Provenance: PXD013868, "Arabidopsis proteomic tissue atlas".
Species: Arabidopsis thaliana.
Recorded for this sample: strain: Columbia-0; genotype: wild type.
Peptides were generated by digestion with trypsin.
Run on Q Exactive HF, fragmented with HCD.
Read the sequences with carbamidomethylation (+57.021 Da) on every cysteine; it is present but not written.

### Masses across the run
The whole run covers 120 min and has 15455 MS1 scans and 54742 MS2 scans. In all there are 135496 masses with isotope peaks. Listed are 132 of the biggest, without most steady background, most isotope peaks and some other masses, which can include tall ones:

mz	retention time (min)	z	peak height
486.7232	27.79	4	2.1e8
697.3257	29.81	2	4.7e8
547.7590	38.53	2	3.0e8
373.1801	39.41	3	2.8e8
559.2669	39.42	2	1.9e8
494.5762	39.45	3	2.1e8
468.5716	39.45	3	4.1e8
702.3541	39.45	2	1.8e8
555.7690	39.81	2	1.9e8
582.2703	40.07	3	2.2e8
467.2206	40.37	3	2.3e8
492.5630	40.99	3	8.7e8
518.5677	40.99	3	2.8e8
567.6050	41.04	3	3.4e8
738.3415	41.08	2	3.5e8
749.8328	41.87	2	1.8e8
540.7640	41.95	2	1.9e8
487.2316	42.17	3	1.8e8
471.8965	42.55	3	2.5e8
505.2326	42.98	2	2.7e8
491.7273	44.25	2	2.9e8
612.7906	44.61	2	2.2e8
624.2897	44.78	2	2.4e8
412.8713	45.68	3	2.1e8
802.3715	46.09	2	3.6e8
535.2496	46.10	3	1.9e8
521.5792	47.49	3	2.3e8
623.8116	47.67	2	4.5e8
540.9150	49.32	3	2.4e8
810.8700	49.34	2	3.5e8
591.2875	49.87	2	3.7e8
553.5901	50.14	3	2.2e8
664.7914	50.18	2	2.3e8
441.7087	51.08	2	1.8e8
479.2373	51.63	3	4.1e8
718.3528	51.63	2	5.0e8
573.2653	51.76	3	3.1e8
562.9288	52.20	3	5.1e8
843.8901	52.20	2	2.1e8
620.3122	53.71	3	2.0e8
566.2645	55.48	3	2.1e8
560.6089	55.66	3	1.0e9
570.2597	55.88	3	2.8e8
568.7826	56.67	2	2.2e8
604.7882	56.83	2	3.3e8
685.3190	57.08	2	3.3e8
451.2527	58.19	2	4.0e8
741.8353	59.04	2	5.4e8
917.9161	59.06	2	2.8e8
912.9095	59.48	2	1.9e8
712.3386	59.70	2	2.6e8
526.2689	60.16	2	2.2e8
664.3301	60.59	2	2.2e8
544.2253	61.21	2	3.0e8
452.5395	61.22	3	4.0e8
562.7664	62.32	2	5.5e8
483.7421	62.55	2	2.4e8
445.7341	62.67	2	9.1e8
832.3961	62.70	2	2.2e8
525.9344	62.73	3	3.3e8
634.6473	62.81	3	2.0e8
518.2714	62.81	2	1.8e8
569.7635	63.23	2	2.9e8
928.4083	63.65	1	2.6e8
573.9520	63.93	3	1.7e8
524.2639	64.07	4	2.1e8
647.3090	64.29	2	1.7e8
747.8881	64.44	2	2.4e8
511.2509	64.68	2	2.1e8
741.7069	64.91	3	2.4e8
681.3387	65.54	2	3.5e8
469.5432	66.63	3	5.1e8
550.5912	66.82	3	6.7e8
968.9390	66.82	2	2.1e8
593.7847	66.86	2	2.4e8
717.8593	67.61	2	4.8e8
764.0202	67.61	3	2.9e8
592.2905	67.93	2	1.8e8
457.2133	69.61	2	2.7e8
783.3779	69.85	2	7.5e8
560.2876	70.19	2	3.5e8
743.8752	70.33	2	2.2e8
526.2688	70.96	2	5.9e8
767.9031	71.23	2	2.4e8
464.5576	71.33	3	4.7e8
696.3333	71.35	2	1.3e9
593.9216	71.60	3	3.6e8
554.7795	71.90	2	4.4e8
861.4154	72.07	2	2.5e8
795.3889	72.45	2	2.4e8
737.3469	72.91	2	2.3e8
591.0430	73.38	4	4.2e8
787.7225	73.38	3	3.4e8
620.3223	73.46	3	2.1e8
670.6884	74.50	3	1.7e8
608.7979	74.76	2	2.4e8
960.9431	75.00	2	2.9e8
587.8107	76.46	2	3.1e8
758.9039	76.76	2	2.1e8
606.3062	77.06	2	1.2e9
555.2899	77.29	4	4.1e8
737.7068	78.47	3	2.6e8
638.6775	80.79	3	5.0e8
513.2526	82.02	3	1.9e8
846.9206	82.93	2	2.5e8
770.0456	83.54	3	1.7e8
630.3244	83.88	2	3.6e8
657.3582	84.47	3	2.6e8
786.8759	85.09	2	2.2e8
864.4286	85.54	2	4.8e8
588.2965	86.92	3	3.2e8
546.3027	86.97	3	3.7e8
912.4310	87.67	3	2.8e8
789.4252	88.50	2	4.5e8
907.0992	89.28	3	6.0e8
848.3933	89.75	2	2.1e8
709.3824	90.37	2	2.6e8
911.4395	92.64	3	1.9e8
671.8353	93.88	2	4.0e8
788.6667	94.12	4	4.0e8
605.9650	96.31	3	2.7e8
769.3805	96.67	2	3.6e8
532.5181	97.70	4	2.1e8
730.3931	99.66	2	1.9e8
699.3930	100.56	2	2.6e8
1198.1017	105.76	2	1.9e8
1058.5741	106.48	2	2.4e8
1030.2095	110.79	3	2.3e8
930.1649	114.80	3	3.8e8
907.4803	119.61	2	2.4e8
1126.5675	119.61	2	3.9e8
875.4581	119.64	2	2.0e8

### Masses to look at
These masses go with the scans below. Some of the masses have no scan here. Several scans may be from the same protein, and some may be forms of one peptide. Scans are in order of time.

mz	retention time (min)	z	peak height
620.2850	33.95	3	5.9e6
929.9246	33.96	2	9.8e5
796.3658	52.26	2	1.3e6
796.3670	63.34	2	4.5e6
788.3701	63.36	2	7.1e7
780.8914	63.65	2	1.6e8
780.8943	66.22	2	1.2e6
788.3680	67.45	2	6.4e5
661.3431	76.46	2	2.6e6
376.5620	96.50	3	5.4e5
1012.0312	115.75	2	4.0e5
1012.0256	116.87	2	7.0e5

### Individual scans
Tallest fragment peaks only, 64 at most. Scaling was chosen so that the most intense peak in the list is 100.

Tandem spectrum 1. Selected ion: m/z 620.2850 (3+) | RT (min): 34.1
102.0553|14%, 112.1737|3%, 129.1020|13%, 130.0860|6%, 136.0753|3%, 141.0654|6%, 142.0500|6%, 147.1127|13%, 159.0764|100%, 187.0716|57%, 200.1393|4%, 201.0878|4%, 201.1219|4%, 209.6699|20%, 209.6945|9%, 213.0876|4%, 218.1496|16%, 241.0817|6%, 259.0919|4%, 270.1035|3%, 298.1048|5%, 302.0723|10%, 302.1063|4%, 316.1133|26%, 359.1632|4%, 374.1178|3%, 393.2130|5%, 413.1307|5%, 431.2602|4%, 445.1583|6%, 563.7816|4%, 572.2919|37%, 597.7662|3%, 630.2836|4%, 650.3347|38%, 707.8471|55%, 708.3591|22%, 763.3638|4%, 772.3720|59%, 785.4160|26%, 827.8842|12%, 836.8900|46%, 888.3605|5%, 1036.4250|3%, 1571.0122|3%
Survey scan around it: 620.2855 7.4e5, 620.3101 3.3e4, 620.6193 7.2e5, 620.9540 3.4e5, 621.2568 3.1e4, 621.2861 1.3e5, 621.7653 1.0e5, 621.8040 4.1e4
Fragment matches: y1 +K 147.1127, y2 +A 218.1496, y4 +NV 431.2602, y7 +PQE 785.4160, y7++ 393.2130, y10++ +SRD 572.2919, y12++ +GV 650.3347, y13++ +D 707.8471, y14++ +E 772.3720, y15++ +E 836.8900, b2 +N[Deamidated]A 187.0716, b3 +E 316.1133, b4 +E 445.1583, y1-H2O 129.1020, y1-NH3 130.0860, y2-H2O 200.1393, y2-NH3 201.1219, y10-NH3++ 563.7816, y14-H2O++ 763.3638, y15-H2O++ 827.8842, b3-H2O 298.1048, a2 159.0764, internal-AE 201.0878, internal-DP 213.0876, internal-EE-H2O 241.0817, internal-EE 259.0919, internal-EED 374.1178, imm. E 102.0553
Best hit: N[Deamidated]AEEDGVSRDPQENVAK (confident, 98%)
From: COP1-interacting protein-like protein (C24_LOCUS16699, A0A5S9XNL8)

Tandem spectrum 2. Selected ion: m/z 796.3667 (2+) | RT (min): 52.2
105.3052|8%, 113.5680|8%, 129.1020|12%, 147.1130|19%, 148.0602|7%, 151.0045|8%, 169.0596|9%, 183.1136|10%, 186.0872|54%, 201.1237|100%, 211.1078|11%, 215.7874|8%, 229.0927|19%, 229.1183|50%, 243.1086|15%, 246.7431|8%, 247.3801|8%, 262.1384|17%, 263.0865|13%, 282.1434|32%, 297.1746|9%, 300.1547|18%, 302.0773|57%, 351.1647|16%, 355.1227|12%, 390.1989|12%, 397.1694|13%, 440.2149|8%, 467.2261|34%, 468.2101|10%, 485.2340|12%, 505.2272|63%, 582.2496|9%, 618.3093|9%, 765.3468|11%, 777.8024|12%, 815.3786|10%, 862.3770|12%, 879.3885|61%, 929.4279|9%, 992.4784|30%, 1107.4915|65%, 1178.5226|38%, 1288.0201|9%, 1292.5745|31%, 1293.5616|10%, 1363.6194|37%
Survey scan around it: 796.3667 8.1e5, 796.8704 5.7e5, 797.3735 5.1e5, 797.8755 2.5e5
Fragment matches: y1 +K 147.1130, y2 +D 262.1384, y3 +Q 390.1989, y4 +D 505.2272, y5 +I 618.3093, y6 +M[Oxidation] 765.3468, y7 +N 879.3885, y8 +L 992.4784, y9 +D 1107.4915, y10 +A 1178.5226, y11 +N 1292.5745, y12 +A 1363.6194, b2 +EV 229.1183, b3 +A 300.1547, b5 +NA 485.2340, y1-H2O 129.1020, b2-H2O 211.1078, b3-H2O 282.1434, b4-NH3 397.1694, b5-H2O 467.2261, b5-NH3 468.2101, b6-H2O 582.2496, a2 201.1237, internal-AN 186.0872
Best hit: EVANADLNM[Oxidation]IDQDK (confident, 99%)
From: COP1-interacting protein-like protein (C24_LOCUS16699, A0A5S9XNL8)

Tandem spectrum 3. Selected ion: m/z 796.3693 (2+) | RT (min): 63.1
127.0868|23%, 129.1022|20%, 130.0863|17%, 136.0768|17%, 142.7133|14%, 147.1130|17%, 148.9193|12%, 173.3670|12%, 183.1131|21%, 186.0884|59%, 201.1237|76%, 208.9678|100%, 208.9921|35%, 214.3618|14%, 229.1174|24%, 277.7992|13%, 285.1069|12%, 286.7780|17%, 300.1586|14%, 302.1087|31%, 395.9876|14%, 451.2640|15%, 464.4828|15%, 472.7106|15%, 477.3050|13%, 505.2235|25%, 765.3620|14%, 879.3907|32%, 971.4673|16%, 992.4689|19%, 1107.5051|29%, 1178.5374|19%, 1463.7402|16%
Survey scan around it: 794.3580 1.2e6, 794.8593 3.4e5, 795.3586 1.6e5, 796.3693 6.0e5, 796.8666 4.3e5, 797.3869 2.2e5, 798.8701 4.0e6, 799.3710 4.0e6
The same precursor as scan 2, but 11 min later. Recurring here: scan 2's b2, b3, y1, y4, y7, y8, y9 and y10.
Fragment matches: y1 +K 147.1130, y4 +DQD 505.2235, y7 +NM[Oxidation]I 879.3907, y8 +L 992.4689, y9 +D 1107.5051, y10 +A 1178.5374, b2 +EV 229.1174, b3 +A 300.1586, y1-H2O 129.1022, y1-NH3 130.0863, a2 201.1237
Best hit: EVANADLNM[Oxidation]IDQDK (confident, 99%)
From: COP1-interacting protein-like protein (C24_LOCUS16699, A0A5S9XNL8)

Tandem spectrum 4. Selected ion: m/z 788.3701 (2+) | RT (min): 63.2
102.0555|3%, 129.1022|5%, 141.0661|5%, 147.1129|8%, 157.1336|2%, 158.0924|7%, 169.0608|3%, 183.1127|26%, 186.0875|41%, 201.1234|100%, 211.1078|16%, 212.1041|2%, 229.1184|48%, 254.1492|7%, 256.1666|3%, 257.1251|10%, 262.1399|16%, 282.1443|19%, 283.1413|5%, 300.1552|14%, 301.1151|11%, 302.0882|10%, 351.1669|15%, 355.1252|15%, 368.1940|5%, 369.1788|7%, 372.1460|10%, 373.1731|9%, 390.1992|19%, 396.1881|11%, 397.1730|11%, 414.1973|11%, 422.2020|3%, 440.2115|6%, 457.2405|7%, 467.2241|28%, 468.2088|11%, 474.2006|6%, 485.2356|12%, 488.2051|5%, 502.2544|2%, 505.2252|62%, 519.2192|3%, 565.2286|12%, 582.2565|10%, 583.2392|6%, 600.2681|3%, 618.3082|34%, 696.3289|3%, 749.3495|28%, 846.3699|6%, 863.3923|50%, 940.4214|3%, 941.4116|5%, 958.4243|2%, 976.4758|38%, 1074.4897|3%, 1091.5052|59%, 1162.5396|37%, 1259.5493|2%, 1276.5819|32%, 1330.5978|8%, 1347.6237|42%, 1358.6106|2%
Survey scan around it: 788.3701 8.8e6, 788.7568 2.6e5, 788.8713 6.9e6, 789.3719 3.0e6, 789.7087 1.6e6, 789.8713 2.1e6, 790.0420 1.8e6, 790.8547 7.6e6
Against scan 2, this peptide measures about 15.99 Da lighter. Recurring here: that scan's b2, b3, b5, y1, y2, y3, y4 and y5. Moved by the same mass: that scan's y6 to 749.3495, y7 to 863.3923, y8 to 976.4758, y9 to 1091.5052, y10 to 1162.5396.
Fragment matches: y1 +K 147.1129, y2 +D 262.1399, y3 +Q 390.1992, y4 +D 505.2252, y5 +I 618.3082, y6 +M 749.3495, y7 +N 863.3923, y8 +L 976.4758, y9 +D 1091.5052, y10 +A 1162.5396, y11 +N 1276.5819, y12 +A 1347.6237, b2 +EV 229.1184, b3 +A 300.1552, b4 +N 414.1973, b5 +A 485.2356, b6 +D 600.2681, b9 +LNM 958.4243, y1-H2O 129.1022, y3-NH3 373.1731, y7-NH3 846.3699, y11-NH3 1259.5493, y12-NH3 1330.5978, b2-H2O 211.1078, b3-H2O 282.1443, b4-H2O 396.1881, b4-NH3 397.1730, b5-H2O 467.2241, b5-NH3 468.2088, b6-H2O 582.2565, b6-NH3 583.2392, b9-H2O 940.4214, b9-NH3 941.4116, a1 102.0555, a2 201.1234, a5 457.2405, internal-AN-CO 158.0924, internal-AN 186.0875, internal-ANA 257.1251, internal-NAD 301.1151, internal-DLNM 474.2006
Best hit: EVANADLNMIDQDK (confident, 99%)
From: COP1-interacting protein-like protein (C24_LOCUS16699, A0A5S9XNL8)

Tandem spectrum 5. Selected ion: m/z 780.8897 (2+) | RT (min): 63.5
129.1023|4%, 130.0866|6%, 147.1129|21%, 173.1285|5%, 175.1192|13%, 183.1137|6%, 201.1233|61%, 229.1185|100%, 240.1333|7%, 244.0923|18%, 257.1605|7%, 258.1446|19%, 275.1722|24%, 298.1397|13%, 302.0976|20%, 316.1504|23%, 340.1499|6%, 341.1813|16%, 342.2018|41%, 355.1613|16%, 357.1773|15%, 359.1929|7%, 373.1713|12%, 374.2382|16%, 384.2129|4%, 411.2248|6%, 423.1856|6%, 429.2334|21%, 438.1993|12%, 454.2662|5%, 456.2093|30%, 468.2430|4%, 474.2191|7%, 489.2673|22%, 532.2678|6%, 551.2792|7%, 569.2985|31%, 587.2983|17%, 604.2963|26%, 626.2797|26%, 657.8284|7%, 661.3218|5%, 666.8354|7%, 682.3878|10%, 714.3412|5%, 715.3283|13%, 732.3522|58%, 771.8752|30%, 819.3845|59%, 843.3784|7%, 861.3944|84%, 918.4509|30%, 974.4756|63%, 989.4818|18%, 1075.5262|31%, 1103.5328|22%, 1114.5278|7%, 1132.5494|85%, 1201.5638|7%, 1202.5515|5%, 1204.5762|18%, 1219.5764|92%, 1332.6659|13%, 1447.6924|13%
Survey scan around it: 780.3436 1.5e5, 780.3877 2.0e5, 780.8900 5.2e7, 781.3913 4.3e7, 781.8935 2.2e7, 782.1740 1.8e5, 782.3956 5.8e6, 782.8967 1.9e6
Fragment matches: y1 +K 147.1129, y2 +Q 275.1722, y3 +V 374.2382, y4 +D 489.2673, y5 +D 604.2963, y6 +Q 732.3522, y7 +E 861.3944, y8 +I 974.4756, y9 +T 1075.5262, y10 +G 1132.5494, y11 +S 1219.5764, y12 +L 1332.6659, y12++ 666.8354, y13 +D 1447.6924, b2 +ID 229.1185, b3 +L 342.2018, b4 +S 429.2334, b6 +GT 587.2983, y1-H2O 129.1023, y1-NH3 130.0866, y2-H2O 257.1605, y2-NH3 258.1446, y6-H2O 714.3412, y6-NH3 715.3283, y7-H2O 843.3784, y10-H2O 1114.5278, y11-H2O 1201.5638, y11-NH3 1202.5515, y12-H2O++ 657.8284, b4-H2O 411.2248, b5-H2O 468.2430, b6-H2O 569.2985, a2 201.1233, internal-QD 244.0923, internal-DLS-H2O 298.1397, internal-DLS 316.1504, internal-LSGT 359.1929, internal-DLSG 373.1713
Best hit: IDLSGTIEQDDVQK (confident, 99%)
From: COP1-interacting protein-like protein (C24_LOCUS16699, A0A5S9XNL8)

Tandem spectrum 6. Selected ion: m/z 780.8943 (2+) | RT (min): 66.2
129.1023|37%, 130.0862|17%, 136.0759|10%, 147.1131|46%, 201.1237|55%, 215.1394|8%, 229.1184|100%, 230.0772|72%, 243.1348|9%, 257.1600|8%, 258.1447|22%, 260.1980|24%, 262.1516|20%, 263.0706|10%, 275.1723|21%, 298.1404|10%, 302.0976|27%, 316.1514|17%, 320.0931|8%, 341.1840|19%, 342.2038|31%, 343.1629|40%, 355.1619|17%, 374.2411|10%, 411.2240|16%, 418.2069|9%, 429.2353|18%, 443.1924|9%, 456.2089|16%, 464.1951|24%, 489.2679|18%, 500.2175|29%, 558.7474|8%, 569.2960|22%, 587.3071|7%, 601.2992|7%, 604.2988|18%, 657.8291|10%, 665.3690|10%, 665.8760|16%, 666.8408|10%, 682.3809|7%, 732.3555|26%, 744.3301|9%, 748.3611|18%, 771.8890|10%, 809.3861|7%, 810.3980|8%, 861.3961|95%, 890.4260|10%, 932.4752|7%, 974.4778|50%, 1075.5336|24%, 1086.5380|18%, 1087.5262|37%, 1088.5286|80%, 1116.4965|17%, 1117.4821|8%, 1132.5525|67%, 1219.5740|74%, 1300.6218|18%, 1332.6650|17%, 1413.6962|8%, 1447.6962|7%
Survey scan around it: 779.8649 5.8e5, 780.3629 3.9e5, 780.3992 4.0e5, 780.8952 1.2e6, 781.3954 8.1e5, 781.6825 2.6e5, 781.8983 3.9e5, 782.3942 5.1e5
Same precursor as scan 5, but 3 min later. Shared peaks include that scan's y7, y8, y9, y10, y11, y12, y12++ and y13.
Fragment matches: y1 +K 147.1131, y2 +Q 275.1723, y3 +V 374.2411, y4 +D 489.2679, y5 +D 604.2988, y6 +Q 732.3555, y7 +E 861.3961, y8 +I 974.4778, y9 +T 1075.5336, y10 +G 1132.5525, y11 +S 1219.5740, y12 +L 1332.6650, y12++ 666.8408, y13 +D 1447.6962, b2 +ID 229.1184, b3 +L 342.2038, b4 +S 429.2353, b6 +GT 587.3071, y1-H2O 129.1023, y1-NH3 130.0862, y2-H2O 257.1600, y2-NH3 258.1447, y12-H2O++ 657.8291, b4-H2O 411.2240, b6-H2O 569.2960, b7-H2O 682.3809, a2 201.1237, parent-H2O++ 771.8890, internal-TI 215.1394, internal-IE 243.1348, internal-DLS-H2O 298.1404, internal-DLS 316.1514, internal-DVQ 343.1629
Best hit: IDLSGTIEQDDVQK (confident, 99%)
From: COP1-interacting protein-like protein (C24_LOCUS16699, A0A5S9XNL8)

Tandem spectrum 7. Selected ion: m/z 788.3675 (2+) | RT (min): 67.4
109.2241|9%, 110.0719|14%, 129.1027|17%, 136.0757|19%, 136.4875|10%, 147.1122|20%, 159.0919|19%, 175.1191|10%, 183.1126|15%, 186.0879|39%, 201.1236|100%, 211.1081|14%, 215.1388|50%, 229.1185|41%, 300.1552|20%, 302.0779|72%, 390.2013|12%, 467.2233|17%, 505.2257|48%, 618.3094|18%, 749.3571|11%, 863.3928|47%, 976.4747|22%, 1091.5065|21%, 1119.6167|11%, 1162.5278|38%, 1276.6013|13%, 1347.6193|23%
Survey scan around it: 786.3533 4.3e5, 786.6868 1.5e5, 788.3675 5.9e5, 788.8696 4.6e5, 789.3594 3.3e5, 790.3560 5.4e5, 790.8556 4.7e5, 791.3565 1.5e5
Same precursor as scan 4, but 4 min later. The peaks in common include scan 4's y5, y6, y7, y8, y9, y10, y11 and y12.
Fragment matches: y1 +K 147.1122, y3 +QD 390.2013, y4 +D 505.2257, y5 +I 618.3094, y6 +M 749.3571, y7 +N 863.3928, y8 +L 976.4747, y9 +D 1091.5065, y10 +A 1162.5278, y11 +N 1276.6013, y12 +A 1347.6193, b2 +EV 229.1185, b3 +A 300.1552, y1-H2O 129.1027, b2-H2O 211.1081, b5-H2O 467.2233, a2 201.1236, internal-AN 186.0879
Best hit: EVANADLNMIDQDK (confident, 99%)
From: COP1-interacting protein-like protein (C24_LOCUS16699, A0A5S9XNL8)

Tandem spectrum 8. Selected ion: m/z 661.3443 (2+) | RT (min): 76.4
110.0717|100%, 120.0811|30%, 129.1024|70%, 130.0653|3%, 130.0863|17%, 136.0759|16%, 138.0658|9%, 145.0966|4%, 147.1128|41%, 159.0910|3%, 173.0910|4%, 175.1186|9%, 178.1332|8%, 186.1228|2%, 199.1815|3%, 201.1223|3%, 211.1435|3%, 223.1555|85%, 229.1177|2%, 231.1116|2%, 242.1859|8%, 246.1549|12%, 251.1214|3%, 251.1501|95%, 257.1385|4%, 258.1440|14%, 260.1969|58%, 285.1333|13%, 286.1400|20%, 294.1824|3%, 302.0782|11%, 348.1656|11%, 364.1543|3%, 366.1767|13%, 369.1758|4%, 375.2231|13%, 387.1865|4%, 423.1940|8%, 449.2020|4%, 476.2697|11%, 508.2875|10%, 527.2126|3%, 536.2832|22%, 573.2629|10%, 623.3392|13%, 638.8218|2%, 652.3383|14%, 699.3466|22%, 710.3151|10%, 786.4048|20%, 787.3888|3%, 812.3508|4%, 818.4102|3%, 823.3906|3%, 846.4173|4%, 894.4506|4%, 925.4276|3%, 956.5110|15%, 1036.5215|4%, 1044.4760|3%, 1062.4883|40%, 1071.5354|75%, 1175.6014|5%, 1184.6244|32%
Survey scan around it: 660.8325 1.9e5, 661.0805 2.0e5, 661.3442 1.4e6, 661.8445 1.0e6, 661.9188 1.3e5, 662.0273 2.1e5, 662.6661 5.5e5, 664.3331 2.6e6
Fragment matches: y1 +K 147.1128, y2 +L 260.1969, y3 +D 375.2231, y4 +T 476.2697, y5 +F 623.3392, y6 +Y 786.4048, y8 +GL 956.5110, y9 +D 1071.5354, y10 +L 1184.6244, b2 +HL 251.1501, b3 +D 366.1767, b4 +G 423.1940, b5 +L 536.2832, b6 +Y 699.3466, b7 +F 846.4173, b9 +TD 1062.4883, y1-H2O 129.1024, y1-NH3 130.0863, y2-H2O 242.1859, b3-H2O 348.1656, b9-H2O 1044.4760, a2 223.1555, a5 508.2875, parent-H2O++ 652.3383, internal-LD-CO 201.1223, internal-LD 229.1177, internal-LDG 286.1400, internal-DGLY 449.2020, internal-YFTD 527.2126, imm. H 110.0717, imm. F 120.0811, imm. Y 136.0759
Best hit: HLDGLYFTDLK (tentative, 50%); or HLDGIYFTDLK (tentative, 50%)
The I/L forms fit the peaks equally well.
From: Leucine-rich repeat-containing N-terminal plant-type domain-containing protein (C24_LOCUS3299, A0A5S9WLJ4)

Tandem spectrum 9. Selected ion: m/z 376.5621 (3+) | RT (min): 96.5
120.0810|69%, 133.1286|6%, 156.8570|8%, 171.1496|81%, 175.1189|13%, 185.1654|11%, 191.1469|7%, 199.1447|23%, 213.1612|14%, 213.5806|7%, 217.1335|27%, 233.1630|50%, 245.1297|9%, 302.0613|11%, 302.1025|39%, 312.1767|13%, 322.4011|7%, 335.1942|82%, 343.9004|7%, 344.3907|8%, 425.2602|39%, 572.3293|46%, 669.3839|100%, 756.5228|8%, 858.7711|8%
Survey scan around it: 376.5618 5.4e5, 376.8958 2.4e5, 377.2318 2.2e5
Fragment matches: y1 +R 175.1189, y2 +H 312.1767, y3 +L 425.2602, y4 +F 572.3293, y5 +P 669.3839, y5++ 335.1942, b2 +VV 199.1447, a2 171.1496, internal-VL-CO 185.1654, internal-VL 213.1612, internal-FP-CO 217.1335, internal-FP 245.1297, imm. F 120.0810
Best hit: VVLFPFLHR (confident, 99%)
From: F17F8.24 (Q9FYH6)

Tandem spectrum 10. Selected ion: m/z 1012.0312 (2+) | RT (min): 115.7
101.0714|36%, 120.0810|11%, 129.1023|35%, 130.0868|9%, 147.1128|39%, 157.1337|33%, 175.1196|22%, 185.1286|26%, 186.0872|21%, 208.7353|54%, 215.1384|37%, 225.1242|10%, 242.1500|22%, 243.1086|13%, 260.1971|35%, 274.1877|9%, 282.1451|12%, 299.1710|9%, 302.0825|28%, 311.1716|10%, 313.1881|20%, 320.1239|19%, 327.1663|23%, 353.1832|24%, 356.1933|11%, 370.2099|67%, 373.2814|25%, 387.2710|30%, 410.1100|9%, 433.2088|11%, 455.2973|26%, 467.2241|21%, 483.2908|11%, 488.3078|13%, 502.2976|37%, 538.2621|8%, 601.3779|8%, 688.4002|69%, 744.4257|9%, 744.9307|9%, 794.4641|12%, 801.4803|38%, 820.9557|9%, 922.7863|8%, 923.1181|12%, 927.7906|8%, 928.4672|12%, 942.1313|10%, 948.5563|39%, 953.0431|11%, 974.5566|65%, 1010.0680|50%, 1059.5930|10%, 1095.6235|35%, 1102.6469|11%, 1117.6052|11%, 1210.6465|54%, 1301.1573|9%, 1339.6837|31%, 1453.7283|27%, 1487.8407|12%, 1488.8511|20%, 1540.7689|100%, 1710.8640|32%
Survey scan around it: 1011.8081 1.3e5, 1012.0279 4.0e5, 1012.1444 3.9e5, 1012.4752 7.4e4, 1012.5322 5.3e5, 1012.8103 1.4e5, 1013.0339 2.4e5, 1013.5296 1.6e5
Fragment matches: y1 +R 175.1196, y2 +V 274.1877, y3 +L 387.2710, y4 +D 502.2976, y5 +V 601.3779, y6 +S 688.4002, y7 +L 801.4803, y8 +F 948.5563, y9 +F 1095.6235, y10 +D 1210.6465, y11 +E 1339.6837, y12 +N 1453.7283, y13 +S 1540.7689, y15 +GL 1710.8640, b2 +AL 185.1286, b3 +Q 313.1881, b4 +G 370.2099, b5 +L 483.2908, b4-NH3 353.1832, a2 157.1337, a5 455.2973, internal-QG 186.0872, internal-LQ 242.1500, internal-LQG 299.1710, imm. Q 101.0714, imm. F 120.0810
Best hit: ALQGLSNEDFFLSVDLVR (confident, 99%)
From: COP1-interacting protein-like protein (C24_LOCUS16699, A0A5S9XNL8)

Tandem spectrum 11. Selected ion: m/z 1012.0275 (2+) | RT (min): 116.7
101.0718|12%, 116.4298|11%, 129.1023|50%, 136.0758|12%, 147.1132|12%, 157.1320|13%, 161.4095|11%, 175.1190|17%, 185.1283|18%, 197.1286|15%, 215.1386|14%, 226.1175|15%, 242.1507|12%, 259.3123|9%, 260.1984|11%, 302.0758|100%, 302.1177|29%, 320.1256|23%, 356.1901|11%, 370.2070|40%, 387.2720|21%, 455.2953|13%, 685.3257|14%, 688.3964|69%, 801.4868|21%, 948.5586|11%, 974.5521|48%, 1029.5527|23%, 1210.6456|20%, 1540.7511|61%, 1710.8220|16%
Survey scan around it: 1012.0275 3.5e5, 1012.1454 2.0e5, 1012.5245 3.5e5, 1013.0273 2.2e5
The same precursor as scan 10. Recurring here: that scan's b4, y1, y3, y6, y7, y8, y10 and y13.
Fragment matches: y1 +R 175.1190, y3 +LV 387.2720, y6 +SVD 688.3964, y7 +L 801.4868, y8 +F 948.5586, y10 +DF 1210.6456, y13 +SNE 1540.7511, b2 +AL 185.1283, b4 +QG 370.2070, a2 157.1320, imm. Q 101.0718
Best hit: ALQGLSNEDFFLSVDLVR (confident, 98%)
From: COP1-interacting protein-like protein (C24_LOCUS16699, A0A5S9XNL8)

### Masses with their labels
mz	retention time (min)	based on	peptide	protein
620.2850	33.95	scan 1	N[Deamidated]AEEDGVSRDPQENVAK	COP1-interacting protein-like protein (A0A5S9XNL8)
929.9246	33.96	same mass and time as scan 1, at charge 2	N[Deamidated]AEEDGVSRDPQENVAK	COP1-interacting protein-like protein (A0A5S9XNL8)
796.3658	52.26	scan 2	EVANADLNM[Oxidation]IDQDK	COP1-interacting protein-like protein (A0A5S9XNL8)
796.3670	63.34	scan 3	EVANADLNM[Oxidation]IDQDK	COP1-interacting protein-like protein (A0A5S9XNL8)
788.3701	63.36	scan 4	EVANADLNMIDQDK	COP1-interacting protein-like protein (A0A5S9XNL8)
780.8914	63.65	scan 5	IDLSGTIEQDDVQK	COP1-interacting protein-like protein (A0A5S9XNL8)
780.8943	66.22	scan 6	IDLSGTIEQDDVQK	COP1-interacting protein-like protein (A0A5S9XNL8)
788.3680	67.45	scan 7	EVANADLNMIDQDK	COP1-interacting protein-like protein (A0A5S9XNL8)
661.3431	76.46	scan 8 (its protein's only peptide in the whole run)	HLDGLYFTDLK (I or L uncertain)	Leucine-rich repeat-containing N-terminal plant-type domain-containing protein (A0A5S9WLJ4) (rests on one peptide)
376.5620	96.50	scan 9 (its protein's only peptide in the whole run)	VVLFPFLHR	F17F8.24 (Q9FYH6) (rests on one peptide)
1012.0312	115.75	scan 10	ALQGLSNEDFFLSVDLVR	COP1-interacting protein-like protein (A0A5S9XNL8)
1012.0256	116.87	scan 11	ALQGLSNEDFFLSVDLVR	COP1-interacting protein-like protein (A0A5S9XNL8)

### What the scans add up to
- Scans 1, 2, 3, 4, 5, 6, 7, 10 and 11: 4 peptides of COP1-interacting protein-like protein (C24_LOCUS16699, A0A5S9XNL8). These scans cover residues 75-92, 171-198 and 279-295 of its 317 residues.